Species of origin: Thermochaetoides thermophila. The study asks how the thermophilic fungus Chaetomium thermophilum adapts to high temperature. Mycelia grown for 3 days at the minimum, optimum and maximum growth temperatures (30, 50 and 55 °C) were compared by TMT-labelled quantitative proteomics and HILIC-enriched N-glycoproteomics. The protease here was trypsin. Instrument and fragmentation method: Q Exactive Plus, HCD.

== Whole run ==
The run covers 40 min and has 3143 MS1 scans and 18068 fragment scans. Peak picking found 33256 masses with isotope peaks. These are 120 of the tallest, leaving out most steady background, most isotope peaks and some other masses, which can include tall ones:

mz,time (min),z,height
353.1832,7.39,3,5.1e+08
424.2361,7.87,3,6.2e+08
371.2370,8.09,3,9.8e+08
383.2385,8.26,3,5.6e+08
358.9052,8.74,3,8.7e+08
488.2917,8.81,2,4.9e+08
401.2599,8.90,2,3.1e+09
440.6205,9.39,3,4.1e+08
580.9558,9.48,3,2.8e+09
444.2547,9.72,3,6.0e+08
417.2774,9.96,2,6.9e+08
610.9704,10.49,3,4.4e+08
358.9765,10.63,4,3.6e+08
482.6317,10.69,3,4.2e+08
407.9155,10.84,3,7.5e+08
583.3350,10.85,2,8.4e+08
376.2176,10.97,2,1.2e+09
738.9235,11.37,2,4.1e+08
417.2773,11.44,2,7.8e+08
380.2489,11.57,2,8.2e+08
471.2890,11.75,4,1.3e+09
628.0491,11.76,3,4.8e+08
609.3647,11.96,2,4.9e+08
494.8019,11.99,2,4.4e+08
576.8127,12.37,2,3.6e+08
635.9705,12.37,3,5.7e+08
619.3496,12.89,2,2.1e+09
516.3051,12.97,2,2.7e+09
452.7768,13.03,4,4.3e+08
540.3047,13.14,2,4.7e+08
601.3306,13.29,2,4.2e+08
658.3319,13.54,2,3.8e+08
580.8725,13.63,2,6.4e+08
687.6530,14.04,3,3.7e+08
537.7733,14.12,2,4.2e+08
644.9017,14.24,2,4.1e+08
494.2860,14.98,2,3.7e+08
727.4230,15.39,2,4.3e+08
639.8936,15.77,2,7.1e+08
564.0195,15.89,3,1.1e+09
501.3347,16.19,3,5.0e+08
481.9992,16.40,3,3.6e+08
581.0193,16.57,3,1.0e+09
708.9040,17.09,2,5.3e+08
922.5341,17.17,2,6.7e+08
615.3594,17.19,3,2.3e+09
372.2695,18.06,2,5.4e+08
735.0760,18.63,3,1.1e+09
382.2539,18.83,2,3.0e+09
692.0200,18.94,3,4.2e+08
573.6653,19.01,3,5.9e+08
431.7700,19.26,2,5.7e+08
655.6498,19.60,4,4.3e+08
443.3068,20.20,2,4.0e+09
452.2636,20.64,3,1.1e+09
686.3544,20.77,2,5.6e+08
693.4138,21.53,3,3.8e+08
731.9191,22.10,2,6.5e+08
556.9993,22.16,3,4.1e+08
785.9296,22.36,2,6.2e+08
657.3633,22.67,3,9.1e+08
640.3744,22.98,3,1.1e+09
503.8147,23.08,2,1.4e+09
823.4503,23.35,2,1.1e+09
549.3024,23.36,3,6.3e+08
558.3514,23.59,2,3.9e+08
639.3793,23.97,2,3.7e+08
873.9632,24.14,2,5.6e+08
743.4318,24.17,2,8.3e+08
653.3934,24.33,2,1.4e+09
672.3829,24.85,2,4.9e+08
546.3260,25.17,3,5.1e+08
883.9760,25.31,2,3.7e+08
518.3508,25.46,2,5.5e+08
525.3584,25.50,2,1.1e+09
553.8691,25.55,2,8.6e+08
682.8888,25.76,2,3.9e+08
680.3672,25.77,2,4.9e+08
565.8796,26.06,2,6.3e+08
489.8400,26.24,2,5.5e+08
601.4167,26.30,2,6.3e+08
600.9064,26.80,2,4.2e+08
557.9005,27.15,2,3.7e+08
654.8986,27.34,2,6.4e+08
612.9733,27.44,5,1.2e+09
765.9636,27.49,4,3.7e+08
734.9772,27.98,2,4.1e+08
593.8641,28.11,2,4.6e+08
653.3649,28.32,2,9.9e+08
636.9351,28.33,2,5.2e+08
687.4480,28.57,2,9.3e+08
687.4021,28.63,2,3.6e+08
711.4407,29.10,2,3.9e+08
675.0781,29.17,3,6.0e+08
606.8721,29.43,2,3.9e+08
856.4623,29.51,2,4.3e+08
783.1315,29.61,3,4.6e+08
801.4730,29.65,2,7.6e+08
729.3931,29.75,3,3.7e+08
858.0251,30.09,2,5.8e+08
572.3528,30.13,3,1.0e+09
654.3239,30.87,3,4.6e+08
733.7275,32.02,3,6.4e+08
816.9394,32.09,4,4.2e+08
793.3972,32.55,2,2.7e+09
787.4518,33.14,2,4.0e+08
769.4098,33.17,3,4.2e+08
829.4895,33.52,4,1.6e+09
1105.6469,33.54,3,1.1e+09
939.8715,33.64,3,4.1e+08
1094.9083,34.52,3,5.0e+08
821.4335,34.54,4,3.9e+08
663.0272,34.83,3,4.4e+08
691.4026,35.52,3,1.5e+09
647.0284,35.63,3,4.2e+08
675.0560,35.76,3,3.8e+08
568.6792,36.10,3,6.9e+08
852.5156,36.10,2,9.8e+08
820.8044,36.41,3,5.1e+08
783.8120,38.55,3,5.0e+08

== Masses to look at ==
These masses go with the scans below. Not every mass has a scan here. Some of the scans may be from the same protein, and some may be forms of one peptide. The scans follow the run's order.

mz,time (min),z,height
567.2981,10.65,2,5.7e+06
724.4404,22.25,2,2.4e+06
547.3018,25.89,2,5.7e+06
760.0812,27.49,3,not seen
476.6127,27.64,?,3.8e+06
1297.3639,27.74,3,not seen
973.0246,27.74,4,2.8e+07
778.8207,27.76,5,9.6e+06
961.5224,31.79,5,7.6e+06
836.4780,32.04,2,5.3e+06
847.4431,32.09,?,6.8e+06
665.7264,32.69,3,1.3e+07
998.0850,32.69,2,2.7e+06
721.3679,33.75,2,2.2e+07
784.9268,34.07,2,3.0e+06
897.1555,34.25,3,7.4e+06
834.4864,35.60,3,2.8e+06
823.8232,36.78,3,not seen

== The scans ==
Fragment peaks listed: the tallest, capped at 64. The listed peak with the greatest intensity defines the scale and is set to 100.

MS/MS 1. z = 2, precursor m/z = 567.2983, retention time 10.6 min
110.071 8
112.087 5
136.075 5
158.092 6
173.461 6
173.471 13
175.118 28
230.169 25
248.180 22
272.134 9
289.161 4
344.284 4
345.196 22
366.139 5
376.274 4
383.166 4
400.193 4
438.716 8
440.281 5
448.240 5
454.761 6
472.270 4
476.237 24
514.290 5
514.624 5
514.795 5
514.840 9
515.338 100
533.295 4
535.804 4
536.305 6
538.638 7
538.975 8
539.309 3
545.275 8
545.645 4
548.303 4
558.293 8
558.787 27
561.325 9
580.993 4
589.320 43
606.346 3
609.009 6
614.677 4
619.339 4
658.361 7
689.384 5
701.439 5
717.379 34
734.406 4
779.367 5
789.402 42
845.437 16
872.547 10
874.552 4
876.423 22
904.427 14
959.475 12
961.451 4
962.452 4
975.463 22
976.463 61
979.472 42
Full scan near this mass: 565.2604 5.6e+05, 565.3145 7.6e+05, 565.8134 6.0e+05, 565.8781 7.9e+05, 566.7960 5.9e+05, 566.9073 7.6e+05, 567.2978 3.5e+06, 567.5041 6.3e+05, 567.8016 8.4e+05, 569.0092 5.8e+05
Likeliest peptide: (tmt)-DMIQQNR (0.99)
Source protein: Putative sequence-specific DNA binding protein (CTHT_0052380, G0SDN2, Chaetomium thermophilum)
Peaks accounted for:
589.32	b3
789.40	y6
717.38	b4
175.12	y1
558.79	p-NH3++
230.17	tag ion
476.24	b2
345.20	b1
845.44	b5
959.48	b6
561.33	a3
272.13	y2-NH3
545.28	y4
558.29	p-H2O++
658.36	y5
158.09	y1-NH3
112.09	imm. R-NH3
448.24	a2
689.38	a4
289.16	y2
400.19	y3-NH3

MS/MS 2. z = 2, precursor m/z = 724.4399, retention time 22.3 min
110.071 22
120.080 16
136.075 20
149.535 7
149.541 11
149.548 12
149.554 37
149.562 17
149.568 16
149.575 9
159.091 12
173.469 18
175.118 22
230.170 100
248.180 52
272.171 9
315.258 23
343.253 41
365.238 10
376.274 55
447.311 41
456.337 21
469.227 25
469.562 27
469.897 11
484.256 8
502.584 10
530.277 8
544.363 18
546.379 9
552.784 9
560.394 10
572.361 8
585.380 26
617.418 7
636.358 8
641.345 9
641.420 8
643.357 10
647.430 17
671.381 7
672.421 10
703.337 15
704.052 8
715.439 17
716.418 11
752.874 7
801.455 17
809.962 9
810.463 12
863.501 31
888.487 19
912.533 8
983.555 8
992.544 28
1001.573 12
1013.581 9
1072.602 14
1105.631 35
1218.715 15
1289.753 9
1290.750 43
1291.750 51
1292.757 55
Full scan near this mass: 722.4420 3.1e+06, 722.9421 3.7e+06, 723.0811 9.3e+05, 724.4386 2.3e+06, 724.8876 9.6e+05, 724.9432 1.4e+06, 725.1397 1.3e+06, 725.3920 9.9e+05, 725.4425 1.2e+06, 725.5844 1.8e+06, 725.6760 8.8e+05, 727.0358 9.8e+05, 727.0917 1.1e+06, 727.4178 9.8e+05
Likeliest peptide: (tmt)-LLESESIAK(tmt) (0.99)
Source protein: Ubiquitin ligase activity-like protein (CTHT_0025600, G0S608, Chaetomium thermophilum)
Peaks accounted for:
230.17	tag ion
376.27	y1
343.25	b1
447.31	y2
1105.63	y8
863.50	y6
992.54	y7
585.38	b3
315.26	a1
456.34	b2
888.49	b6
647.43	y4
801.46	b5
715.44	p-H2O++
1072.60	b8
1001.57	b7
560.39	y3
983.56	b7-H2O

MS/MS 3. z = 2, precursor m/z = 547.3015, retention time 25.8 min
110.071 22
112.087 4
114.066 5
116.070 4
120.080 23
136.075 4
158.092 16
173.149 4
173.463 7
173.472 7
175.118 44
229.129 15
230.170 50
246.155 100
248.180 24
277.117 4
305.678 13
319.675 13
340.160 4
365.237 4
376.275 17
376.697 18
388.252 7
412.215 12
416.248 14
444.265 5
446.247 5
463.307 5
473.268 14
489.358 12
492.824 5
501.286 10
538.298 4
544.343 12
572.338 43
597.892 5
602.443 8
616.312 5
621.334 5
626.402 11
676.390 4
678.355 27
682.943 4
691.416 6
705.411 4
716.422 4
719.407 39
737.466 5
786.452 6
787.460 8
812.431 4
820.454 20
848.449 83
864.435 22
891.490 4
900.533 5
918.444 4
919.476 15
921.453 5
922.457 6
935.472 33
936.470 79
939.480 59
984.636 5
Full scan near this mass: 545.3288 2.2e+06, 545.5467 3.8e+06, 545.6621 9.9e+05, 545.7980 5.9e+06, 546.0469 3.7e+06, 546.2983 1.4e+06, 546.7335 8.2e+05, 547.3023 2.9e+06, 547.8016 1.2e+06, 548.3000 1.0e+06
Likeliest peptide: (tmt)-WGVFEAR (0.99)
Source protein: DUF1749-domain-containing protein (CTHT_0024570, G0S5F0, Chaetomium thermophilum)
Peaks accounted for:
246.16	y2
848.45	b5
230.17	tag ion
175.12	y1
572.34	b3
719.41	b4
678.36	y6
120.08	imm. F
820.45	a5
158.09	y1-NH3
229.13	y2-NH3
919.48	b6
473.27	b2
416.25	b1
544.34	a3
388.25	a1
691.42	a4
621.33	y5
538.30	p-H2O++
112.09	imm. R-NH3
277.12	int(FE)
891.49	a6

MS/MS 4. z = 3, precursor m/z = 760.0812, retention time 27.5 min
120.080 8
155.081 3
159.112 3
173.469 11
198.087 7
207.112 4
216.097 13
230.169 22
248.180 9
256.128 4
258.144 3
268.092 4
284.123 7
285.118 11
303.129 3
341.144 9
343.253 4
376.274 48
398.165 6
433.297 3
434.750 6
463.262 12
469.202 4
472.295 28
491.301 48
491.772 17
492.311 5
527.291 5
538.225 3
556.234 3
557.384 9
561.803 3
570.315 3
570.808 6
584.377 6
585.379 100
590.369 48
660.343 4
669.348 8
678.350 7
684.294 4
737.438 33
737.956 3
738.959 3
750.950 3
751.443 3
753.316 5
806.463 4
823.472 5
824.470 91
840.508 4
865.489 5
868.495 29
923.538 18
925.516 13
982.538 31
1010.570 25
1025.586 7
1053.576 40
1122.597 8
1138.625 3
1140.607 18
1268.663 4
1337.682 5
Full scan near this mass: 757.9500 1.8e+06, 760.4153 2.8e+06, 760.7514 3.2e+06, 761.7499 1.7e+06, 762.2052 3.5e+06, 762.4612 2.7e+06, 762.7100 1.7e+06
Likeliest peptide: (tmt)-LEIPGEGGASQSVSFVDK(tmt) (0.99)
Source protein: Ubiquitin carboxyl-terminal hydrolase (CTHT_0011600, G0S0X7, Chaetomium thermophilum)
Peaks accounted for:
585.38	b3
824.47	y5
590.37	y3
376.27	y1
491.30	y2
1053.58	b9
737.44	y4
982.54	b8
868.50	b6
472.30	b2
1010.57	y7
230.17	tag ion
923.54	y6
1140.61	b10
216.10	int(SQ)
925.52	b7
285.12	int(SQS-H2O)
341.14	int(PGEG)
557.38	a3
1122.60	b10-H2O
120.08	imm. F
1025.59	a9
198.09	int(SQ-H2O)
284.12	int(PGE)
398.17	int(PGEGG)
1337.68	b12-H2O
1268.66	b11
469.20	int(PGEGGA)
343.25	b1
806.46	y5-H2O
303.13	int(SQS)
1138.63	y8
155.08	int(PG)

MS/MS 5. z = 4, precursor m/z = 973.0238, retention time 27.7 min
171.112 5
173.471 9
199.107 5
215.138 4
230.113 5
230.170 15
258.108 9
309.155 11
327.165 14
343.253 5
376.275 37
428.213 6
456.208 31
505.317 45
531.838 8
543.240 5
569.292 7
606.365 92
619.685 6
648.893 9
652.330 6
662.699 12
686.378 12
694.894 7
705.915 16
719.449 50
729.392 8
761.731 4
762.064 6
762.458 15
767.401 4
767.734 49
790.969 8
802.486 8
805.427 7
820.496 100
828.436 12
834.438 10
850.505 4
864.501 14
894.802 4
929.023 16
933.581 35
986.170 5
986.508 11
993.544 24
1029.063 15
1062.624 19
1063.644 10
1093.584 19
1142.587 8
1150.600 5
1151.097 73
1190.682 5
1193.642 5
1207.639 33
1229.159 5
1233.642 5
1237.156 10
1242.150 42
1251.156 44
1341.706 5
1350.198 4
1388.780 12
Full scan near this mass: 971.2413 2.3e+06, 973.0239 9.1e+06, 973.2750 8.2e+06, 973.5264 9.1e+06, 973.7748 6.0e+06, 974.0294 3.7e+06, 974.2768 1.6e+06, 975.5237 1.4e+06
Likeliest peptide: (tmt)-LFTNK(tmt)PHNLGFEEAEDLSPTQEITLTEK(tmt) (0.99)
Source protein: Putative thioredoxin protein (CTHT_0073130, G0SHR8, Chaetomium thermophilum)
Peaks accounted for:
820.50	y5
606.37	y3
1151.10	b16++
719.45	y4
767.73	b16+++
505.32	y2
1251.16	b18++
1242.15	b18-H2O++
376.28	y1
933.58	y6
1207.64	b17++
456.21	int(PTQE)
993.54	b13++
1093.58	b15++
1062.62	y7
705.92	b8++
929.02	b12++
230.17	tag ion
762.46	b9++
1029.06	b14++
864.50	b11++
327.17	int(PTQ)
686.38	b14+++
1388.78	y10
662.70	b13+++
986.51	b22+++ isotope
309.16	int(PTQ-H2O)
834.44	b18+++
648.89	b7++
258.11	int(QE)
531.84	b5++
729.39	b15+++
802.49	y5-H2O
790.97	b10++
1142.59	b16-NH3++
694.89	y10++
805.43	b17+++
569.29	int(PTQEI)
619.69	b12+++
1190.68	y8
343.25	b1
230.11	int(TQ)
986.17	b22+++
171.11	int(LG)
199.11	int(PT)
215.14	int(IT)
1350.20	b20++

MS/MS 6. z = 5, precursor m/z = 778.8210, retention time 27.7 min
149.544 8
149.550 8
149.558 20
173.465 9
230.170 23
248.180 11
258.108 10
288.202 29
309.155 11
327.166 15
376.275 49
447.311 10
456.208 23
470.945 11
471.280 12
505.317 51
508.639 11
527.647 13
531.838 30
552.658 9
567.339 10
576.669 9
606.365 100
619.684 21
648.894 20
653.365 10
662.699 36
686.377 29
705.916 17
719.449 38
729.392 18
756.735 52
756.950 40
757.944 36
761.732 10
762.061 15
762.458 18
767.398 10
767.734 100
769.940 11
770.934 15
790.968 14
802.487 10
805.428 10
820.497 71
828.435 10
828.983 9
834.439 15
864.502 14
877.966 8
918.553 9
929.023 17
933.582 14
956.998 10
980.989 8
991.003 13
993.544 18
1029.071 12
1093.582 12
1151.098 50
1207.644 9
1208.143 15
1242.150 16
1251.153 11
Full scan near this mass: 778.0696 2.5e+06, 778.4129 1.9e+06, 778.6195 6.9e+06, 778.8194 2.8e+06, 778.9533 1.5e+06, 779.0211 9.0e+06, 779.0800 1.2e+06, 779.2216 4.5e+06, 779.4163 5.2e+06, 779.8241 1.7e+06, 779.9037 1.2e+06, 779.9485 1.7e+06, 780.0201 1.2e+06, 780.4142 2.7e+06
Likeliest peptide: (tmt)-LFTNK(tmt)PHNLGFEEAEDLSPTQEITLTEK(tmt) with an M+1 precursor (0.98)
Source protein: Putative thioredoxin protein (CTHT_0073130, G0SHR8, Chaetomium thermophilum)
Peaks accounted for:
606.37	y3
767.73	b16+++
820.50	y5
505.32	y2
1151.10	b16++
376.28	y1
719.45	y4
662.70	b13+++
531.84	b5++
686.38	b14+++
230.17	tag ion
456.21	int(PTQE)
619.68	b12+++
648.89	b7++
762.46	b9++
993.54	b13++
729.39	b15+++
929.02	b12++
705.92	b8++
1242.15	b18-H2O++
327.17	int(PTQ)
834.44	b18+++
1208.14	b17++ isotope
864.50	b11++
790.97	b10++
933.58	y6
527.65	b10+++
1093.58	b15++
1029.07	b14++
471.28	b8+++ isotope
309.16	int(PTQ-H2O)
470.95	b8+++
1251.15	b18++
508.64	b9+++
802.49	y5-H2O
805.43	b17+++
258.11	int(QE)
576.67	b11+++
1207.64	b17++

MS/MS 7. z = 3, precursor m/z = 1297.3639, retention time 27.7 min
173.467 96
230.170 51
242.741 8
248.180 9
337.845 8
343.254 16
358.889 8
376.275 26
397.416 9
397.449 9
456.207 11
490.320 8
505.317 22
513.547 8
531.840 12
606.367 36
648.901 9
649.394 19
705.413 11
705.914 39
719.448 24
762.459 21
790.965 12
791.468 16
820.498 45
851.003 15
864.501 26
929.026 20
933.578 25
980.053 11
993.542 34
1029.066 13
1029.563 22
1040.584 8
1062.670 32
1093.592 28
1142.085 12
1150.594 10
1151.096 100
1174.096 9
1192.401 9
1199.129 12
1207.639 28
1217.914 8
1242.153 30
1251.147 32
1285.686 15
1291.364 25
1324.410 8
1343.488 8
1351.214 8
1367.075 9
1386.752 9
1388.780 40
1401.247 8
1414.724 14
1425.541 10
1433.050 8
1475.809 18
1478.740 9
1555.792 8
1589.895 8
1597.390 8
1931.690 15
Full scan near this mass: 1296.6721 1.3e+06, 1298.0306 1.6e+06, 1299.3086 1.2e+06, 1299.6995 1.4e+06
Likeliest peptide: (tmt)-LFTNK(tmt)PHNLGFEEAEDLSPTQEITLTEK(tmt) with an M+1 precursor (0.99)
Source protein: Putative thioredoxin protein (CTHT_0073130, G0SHR8, Chaetomium thermophilum)
Peaks accounted for:
1151.10	b16++
230.17	tag ion
820.50	y5
1388.78	y10
705.91	b8++
606.37	y3
993.54	b13++
1062.67	b5
1251.15	b18++
1242.15	b18-H2O++
1207.64	b17++
1093.59	b15++
376.28	y1
864.50	b11++
1291.36	p-NH3+++
933.58	y6
719.45	y4
1029.56	b14++ isotope
505.32	y2
762.46	b9++
929.03	b12++
1475.81	y11
791.47	b10++ isotope
343.25	b1
1029.07	b14++
790.97	b10++
1142.09	b16-H2O++
531.84	b5++
1199.13	b17-NH3++
705.41	b4
456.21	int(PTQE)
1478.74	b22++
648.90	b7++
490.32	b2

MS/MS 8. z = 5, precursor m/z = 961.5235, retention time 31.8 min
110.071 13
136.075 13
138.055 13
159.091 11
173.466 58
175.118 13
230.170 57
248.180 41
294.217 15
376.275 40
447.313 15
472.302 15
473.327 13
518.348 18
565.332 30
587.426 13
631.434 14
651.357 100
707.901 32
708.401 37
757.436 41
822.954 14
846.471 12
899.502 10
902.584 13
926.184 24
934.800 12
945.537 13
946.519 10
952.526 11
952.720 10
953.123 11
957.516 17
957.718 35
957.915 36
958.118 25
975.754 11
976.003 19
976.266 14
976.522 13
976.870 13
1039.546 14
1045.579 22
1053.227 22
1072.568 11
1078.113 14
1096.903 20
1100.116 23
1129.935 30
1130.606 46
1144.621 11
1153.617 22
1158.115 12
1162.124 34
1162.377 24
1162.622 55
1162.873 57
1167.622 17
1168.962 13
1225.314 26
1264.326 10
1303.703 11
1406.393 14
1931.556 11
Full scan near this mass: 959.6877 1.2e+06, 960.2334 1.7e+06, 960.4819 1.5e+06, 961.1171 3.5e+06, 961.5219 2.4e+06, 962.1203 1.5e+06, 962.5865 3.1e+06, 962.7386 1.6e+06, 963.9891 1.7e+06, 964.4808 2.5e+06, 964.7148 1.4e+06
Likeliest peptide: (tmt)-K(tmt)PTASADGDIVMTETYK(tmt)TDAEWEAEK(tmt)DASLLAAK(tmt) with an M+2 precursor (0.90)
Source protein: Ubiquitin carboxyl-terminal hydrolase (CTHT_0011600, G0S0X7, Chaetomium thermophilum)
Peaks accounted for:
651.36	b9++
230.17	tag ion
757.44	b11++
376.28	y1
708.40	b10++ isotope
957.92	p-NH3^5 isotope
957.72	p-NH3^5
707.90	b10++
565.33	b7++
1129.94	y24+++
958.12	p-NH3^5 2nd isotope
1045.58	y15++
1153.62	y17++
1053.23	y22+++
1096.90	y23+++
518.35	y3
957.52	p-H2O^5
1167.62	y25+++
472.30	b5++
294.22	b1++
447.31	y2
822.95	b12++
631.43	y4
587.43	b1
136.08	imm. Y
945.54	y13++
902.58	y7
1144.62	y17-H2O++
159.09	imm. W

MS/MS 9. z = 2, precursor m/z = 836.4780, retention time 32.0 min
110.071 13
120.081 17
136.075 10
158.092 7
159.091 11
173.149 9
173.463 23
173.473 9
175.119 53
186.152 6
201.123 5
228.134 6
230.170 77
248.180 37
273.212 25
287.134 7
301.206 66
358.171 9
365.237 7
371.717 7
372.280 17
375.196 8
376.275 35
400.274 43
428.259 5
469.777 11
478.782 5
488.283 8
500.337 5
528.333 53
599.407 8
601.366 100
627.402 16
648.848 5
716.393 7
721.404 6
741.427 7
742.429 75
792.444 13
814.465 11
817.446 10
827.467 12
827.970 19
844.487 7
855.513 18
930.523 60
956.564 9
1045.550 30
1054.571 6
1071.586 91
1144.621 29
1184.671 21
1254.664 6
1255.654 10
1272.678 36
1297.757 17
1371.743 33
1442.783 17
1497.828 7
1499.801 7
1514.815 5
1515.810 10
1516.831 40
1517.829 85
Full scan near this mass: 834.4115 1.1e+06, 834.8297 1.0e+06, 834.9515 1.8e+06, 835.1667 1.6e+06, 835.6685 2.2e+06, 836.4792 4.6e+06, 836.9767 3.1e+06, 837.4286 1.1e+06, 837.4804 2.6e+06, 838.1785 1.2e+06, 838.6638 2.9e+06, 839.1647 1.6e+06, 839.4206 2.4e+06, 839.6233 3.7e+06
Likeliest peptide: (tmt)-AVQVDLTDILAER (0.99)
Source protein: Monooxygenase-like protein (CTHT_0019490, G0S333, Chaetomium thermophilum)
Peaks accounted for:
601.37	y5
1071.59	b8
230.17	tag ion
742.43	b5
301.21	b1
930.52	y8
528.33	b3
175.12	y1
400.27	b2
1272.68	y11
1371.74	y12
1045.55	y9
1144.62	y10
273.21	a1
1184.67	b9
827.97	p-NH3++
855.51	b6
1297.76	b10
372.28	a2
627.40	b4
827.47	p-H2O++
817.45	y7
1255.65	y11-NH3
956.56	b7
358.17	y3-NH3
488.28	y4
375.20	y3
599.41	a4
1497.83	b12
158.09	y1-NH3
287.13	y2-NH3
716.39	y6
1254.66	y11-H2O
228.13	int(VQ)
500.34	a3

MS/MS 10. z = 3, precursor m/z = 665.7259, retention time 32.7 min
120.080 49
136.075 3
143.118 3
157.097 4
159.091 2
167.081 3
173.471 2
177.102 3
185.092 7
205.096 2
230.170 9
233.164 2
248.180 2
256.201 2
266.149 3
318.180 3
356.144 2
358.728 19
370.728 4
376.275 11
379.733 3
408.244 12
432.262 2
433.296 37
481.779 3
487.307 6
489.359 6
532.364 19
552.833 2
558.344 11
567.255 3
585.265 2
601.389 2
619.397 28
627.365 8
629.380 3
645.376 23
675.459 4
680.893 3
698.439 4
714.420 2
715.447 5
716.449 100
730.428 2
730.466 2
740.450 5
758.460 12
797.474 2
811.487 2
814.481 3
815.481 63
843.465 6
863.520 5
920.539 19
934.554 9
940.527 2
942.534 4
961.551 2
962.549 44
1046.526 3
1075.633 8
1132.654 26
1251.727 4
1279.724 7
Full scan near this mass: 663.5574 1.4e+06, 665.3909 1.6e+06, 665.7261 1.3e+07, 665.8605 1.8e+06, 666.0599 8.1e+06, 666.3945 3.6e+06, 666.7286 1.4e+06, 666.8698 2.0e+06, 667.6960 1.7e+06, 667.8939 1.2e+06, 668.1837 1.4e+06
Likeliest peptide: (tmt)-TGVASIGFIGFPSVGK(tmt) (0.99)
Source protein: Putative GTP-binding protein (CTHT_0024120, G0S5A5, Chaetomium thermophilum)
Peaks accounted for:
716.45	y5
815.48	b7
120.08	imm. F
962.55	b8
433.30	y2
619.40	y4
1132.65	b10
645.38	b5
920.54	y7
358.73	y5++
532.36	y3
758.46	b6
376.28	y1
558.34	b4
230.17	tag ion
934.55	a8
627.37	b5-H2O
1075.63	b9
185.09	int(PS)
1279.72	b11
487.31	b3
740.45	b6-H2O
863.52	y6
1251.73	a11
157.10	int(GV)
698.44	y5-H2O
167.08	int(PS-H2O)
177.10	int(GF-CO)
318.18	int(IGF)
601.39	y4-H2O
205.10	int(GF)
432.26	y6++
797.47	b7-H2O
730.47	a6

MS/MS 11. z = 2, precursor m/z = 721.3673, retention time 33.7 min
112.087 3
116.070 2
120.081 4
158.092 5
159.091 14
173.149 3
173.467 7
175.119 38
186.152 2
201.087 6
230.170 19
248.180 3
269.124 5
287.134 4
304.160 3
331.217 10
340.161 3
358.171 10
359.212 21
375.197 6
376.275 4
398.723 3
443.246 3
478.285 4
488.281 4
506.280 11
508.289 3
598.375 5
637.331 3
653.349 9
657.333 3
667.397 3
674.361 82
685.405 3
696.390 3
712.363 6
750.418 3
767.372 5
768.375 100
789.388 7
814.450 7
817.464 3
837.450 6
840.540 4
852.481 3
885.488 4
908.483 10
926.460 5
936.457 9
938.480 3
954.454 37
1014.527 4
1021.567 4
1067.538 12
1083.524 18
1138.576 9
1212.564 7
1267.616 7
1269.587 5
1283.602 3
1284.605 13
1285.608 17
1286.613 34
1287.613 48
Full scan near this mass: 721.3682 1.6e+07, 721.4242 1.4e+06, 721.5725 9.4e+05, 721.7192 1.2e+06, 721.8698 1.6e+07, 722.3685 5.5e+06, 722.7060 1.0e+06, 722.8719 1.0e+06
Likeliest peptide: (tmt)-EFFDWIAER (0.99)
Source protein: Phosphotransferase (CTHT_0041180, G0SA67, Chaetomium thermophilum)
Peaks accounted for:
768.38	b4
674.36	y5
175.12	y1
954.45	b5
359.21	b1
230.17	tag ion
1083.52	y8
159.09	imm. W
1067.54	b6
506.28	b2
358.17	y3-NH3
331.22	a1
1138.58	b7
653.35	b3
936.46	y7
1267.62	b8
789.39	y6
712.36	p-H2O++
375.20	y3
201.09	int(AE)
158.09	y1-NH3
926.46	a5
287.13	y2-NH3
478.29	a2
120.08	imm. F
488.28	y4
657.33	y5-NH3
112.09	imm. R-NH3
304.16	y2

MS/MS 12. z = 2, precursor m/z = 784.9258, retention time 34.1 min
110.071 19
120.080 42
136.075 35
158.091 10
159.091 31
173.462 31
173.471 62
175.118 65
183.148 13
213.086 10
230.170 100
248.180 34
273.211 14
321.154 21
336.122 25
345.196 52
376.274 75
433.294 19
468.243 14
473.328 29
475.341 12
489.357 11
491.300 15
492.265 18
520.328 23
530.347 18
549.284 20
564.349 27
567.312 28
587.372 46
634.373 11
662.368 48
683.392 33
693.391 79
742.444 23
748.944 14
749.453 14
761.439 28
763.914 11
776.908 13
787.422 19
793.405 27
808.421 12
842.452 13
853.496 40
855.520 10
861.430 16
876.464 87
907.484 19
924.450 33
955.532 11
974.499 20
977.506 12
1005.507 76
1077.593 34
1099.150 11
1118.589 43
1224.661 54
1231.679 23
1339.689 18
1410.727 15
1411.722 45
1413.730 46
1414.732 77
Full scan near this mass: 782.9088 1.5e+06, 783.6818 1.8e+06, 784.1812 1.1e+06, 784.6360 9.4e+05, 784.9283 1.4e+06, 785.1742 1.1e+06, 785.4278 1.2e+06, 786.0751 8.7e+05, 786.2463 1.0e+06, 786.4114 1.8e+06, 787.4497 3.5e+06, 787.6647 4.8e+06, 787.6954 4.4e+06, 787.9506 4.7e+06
Likeliest peptide: (tmt)-DFGIVDEILYR (0.99)
Source protein: ATP-dependent Clp protease proteolytic subunit (CTHT_0068390, G0SH21, Chaetomium thermophilum)
Peaks accounted for:
230.17	tag ion
876.46	b6
693.39	y5
1005.51	b7
175.12	y1
1224.66	y10
345.20	b1
662.37	b4
1118.59	b8
120.08	imm. F
136.08	imm. Y
1077.59	y9
761.44	b5
564.35	y4
1231.68	b9
321.15	y2-NH3
549.28	b3
907.48	y7
492.27	b2
977.51	a7
808.42	y6
634.37	a4
158.09	y1-NH3

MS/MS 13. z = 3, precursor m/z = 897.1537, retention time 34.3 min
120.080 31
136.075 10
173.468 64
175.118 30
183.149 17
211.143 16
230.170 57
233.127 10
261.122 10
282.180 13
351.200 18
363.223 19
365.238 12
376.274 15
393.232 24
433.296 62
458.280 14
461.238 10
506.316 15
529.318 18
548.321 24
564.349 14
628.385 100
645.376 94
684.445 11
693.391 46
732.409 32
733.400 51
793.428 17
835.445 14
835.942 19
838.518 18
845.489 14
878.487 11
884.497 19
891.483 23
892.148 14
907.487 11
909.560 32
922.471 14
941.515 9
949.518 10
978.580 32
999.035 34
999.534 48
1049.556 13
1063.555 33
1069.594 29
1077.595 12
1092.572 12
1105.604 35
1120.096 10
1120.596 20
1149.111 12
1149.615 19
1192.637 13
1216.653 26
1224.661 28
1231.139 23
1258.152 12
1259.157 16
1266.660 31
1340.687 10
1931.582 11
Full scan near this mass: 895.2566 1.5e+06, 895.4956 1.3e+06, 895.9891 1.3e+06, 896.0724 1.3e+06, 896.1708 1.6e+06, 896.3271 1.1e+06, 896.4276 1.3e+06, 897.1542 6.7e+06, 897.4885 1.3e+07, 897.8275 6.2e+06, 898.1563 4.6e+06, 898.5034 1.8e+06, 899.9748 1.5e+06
Compared with scan 12, the neutral mass is about 1120.60 Da heavier. Shared peaks include that scan's y1, y4, y5, y7, y9 and y10.
Likeliest peptide: (tmt)-YLSAEEAK(tmt)DFGIVDEILYR (0.99)
Source protein: ATP-dependent Clp protease proteolytic subunit (CTHT_0068390, G0SH21, Chaetomium thermophilum)
Peaks accounted for:
230.17	tag ion
733.40	b9++
999.53	b14++ isotope
693.39	y5
999.04	b14++
1063.56	b15++
120.08	imm. F
175.12	y1
1224.66	y10
393.23	b1
891.48	p-NH3+++
1120.60	b16++ isotope
835.94	b11++ isotope
884.50	y13++
1149.62	y18++ isotope
793.43	b5
506.32	b2
922.47	b6
564.35	y4
835.45	b11++
1077.60	y9
1149.11	y18++
365.24	a1
1092.57	y17++
907.49	y7
136.08	imm. Y
1120.10	b16++
941.52	b13++

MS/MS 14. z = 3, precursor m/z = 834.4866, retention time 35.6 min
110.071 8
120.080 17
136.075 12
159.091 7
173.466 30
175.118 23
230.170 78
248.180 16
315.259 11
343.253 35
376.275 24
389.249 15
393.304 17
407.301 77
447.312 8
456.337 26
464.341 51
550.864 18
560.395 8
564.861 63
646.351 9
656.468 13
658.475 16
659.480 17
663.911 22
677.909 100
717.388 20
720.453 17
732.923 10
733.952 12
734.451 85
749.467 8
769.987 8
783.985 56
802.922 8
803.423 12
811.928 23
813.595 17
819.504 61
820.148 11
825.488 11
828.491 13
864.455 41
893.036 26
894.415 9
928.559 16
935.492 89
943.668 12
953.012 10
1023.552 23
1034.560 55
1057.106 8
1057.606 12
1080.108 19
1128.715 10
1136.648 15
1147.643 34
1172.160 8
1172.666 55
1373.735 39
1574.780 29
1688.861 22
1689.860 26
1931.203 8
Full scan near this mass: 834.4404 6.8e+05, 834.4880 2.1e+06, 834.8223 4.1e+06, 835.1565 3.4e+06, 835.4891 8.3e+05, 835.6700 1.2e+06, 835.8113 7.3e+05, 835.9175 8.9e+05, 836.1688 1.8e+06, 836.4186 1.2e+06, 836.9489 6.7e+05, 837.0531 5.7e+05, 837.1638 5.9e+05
Likeliest peptide: (tmt)-LLK(tmt)PW(diox)PELVAFAQELTR (0.90)
Source protein: NEDD8-activating enzyme E1 regulatory subunit (CTHT_0033830, G0S5W2, Chaetomium thermophilum)
Peaks accounted for:
677.91	b7++
935.49	y8
734.45	b8++
230.17	tag ion
407.30	b3++
564.86	b5++
819.50	b10++
783.99	b9++
1034.56	y9
864.46	y7
1373.74	y12
343.25	b1
1147.64	y10
1574.78	y13-NH3
893.04	b11++
1689.86	y14 isotope
456.34	b2
175.12	y1
1688.86	y14
717.39	y6
1080.11	y16++
813.60	b3
120.08	imm. F
928.56	b12++
389.25	y3
828.49	p-H2O+++
1057.61	b14++ isotope
315.26	a1
1128.72	b5
646.35	y5
1057.11	b14++
447.31	b4-NH3++
159.09	imm. W

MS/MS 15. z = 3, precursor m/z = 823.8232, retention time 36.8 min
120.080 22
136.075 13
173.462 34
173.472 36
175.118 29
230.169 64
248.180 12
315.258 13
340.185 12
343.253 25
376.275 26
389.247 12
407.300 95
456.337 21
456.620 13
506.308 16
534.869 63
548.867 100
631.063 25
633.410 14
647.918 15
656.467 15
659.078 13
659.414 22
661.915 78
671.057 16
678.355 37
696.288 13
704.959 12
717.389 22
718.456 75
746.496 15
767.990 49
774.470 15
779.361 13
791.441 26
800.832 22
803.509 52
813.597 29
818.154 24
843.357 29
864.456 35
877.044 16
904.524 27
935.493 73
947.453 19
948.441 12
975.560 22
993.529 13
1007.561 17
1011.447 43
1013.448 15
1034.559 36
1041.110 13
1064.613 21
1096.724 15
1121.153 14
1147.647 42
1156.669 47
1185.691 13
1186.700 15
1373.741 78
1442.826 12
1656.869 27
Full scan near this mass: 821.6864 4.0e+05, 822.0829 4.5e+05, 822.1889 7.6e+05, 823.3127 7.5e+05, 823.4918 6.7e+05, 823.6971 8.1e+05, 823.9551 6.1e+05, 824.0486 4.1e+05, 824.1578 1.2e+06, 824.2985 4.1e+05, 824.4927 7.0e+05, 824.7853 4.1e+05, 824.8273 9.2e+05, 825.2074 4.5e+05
Against scan 14, this peptide measures about 31.99 Da lighter. Shared peaks include that scan's y1, y3, y6, y7, y8, y9, y10 and y12. Moved by the same mass, divided by the ion's charge: that scan's b5 to 1096.72, b5++ to 548.87, b7++ to 661.92, b8++ to 718.46, b9++ to 767.99.
Likeliest peptide: (tmt)-LLK(tmt)PWPELVAFAQELTR (0.99)
Source protein: NEDD8-activating enzyme E1 regulatory subunit (CTHT_0033830, G0S5W2, Chaetomium thermophilum)
Peaks accounted for:
548.87	b5++
407.30	b3++
1373.74	y12
661.92	b7++
718.46	b8++
935.49	y8
230.17	tag ion
803.51	b10++
767.99	b9++
1147.65	y10
1034.56	y9
864.46	y7
175.12	y1
813.60	b3
1656.87	y14
343.25	b1
818.15	p-NH3+++
120.08	imm. F
717.39	y6
456.34	b2
1007.56	y15++
877.04	b11++
1096.72	b5
315.26	a1
1041.11	b14++
340.19	int(PEL)
389.25	y3

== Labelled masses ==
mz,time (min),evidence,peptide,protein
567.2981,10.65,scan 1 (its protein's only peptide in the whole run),(tmt)-DMIQQNR,Putative sequence-specific DNA binding protein (G0SDN2) (rests on one peptide)
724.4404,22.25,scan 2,(tmt)-LLESESIAK(tmt),Ubiquitin ligase activity-like protein (G0S608)
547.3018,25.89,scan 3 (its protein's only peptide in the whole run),(tmt)-WGVFEAR,DUF1749-domain-containing protein (G0S5F0) (rests on one peptide)
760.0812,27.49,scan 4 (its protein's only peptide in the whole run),(tmt)-LEIPGEGGASQSVSFVDK(tmt),Ubiquitin carboxyl-terminal hydrolase (G0S0X7) (rests on one peptide)
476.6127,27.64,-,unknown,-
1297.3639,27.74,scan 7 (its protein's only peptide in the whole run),(tmt)-LFTNK(tmt)PHNLGFEEAEDLSPTQEITLTEK(tmt) with an M+1 precursor,Putative thioredoxin protein (G0SHR8) (rests on one peptide)
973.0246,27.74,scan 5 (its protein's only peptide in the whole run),(tmt)-LFTNK(tmt)PHNLGFEEAEDLSPTQEITLTEK(tmt),Putative thioredoxin protein (G0SHR8) (rests on one peptide)
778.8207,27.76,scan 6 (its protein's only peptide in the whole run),(tmt)-LFTNK(tmt)PHNLGFEEAEDLSPTQEITLTEK(tmt) with an M+1 precursor,Putative thioredoxin protein (G0SHR8) (rests on one peptide)
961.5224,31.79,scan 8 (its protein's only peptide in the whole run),(tmt)-K(tmt)PTASADGDIVMTETYK(tmt)TDAEWEAEK(tmt)DASLLAAK(tmt) with an M+2 precursor,Ubiquitin carboxyl-terminal hydrolase (G0S0X7) (rests on one peptide)
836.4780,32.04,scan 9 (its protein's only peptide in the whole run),(tmt)-AVQVDLTDILAER,Monooxygenase-like protein (G0S333) (rests on one peptide)
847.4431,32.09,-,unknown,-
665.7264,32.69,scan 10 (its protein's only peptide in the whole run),(tmt)-TGVASIGFIGFPSVGK(tmt),Putative GTP-binding protein (G0S5A5) (rests on one peptide)
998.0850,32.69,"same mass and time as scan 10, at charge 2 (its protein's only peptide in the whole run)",(tmt)-TGVASIGFIGFPSVGK(tmt),Putative GTP-binding protein (G0S5A5) (rests on one peptide)
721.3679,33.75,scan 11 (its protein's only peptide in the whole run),(tmt)-EFFDWIAER,Phosphotransferase (G0SA67) (rests on one peptide)
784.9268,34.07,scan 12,(tmt)-DFGIVDEILYR,ATP-dependent Clp protease proteolytic subunit (G0SH21)
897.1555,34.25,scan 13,(tmt)-YLSAEEAK(tmt)DFGIVDEILYR,ATP-dependent Clp protease proteolytic subunit (G0SH21)
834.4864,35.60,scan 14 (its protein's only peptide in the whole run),(tmt)-LLK(tmt)PW(diox)PELVAFAQELTR,NEDD8-activating enzyme E1 regulatory subunit (G0S5W2) (rests on one peptide)
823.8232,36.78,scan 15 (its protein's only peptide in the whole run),(tmt)-LLK(tmt)PWPELVAFAQELTR,NEDD8-activating enzyme E1 regulatory subunit (G0S5W2) (rests on one peptide)

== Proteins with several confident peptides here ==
- Scans 4 and 8: 2 peptides of Ubiquitin carboxyl-terminal hydrolase (CTHT_0011600, G0S0X7, Chaetomium thermophilum). These scans cover residues 219-236 and 406-439 of its 549 residues.
- Scans 12 and 13: 2 peptides of ATP-dependent Clp protease proteolytic subunit (CTHT_0068390, G0SH21, Chaetomium thermophilum). These scans cover residues 120-138 of its 159 residues.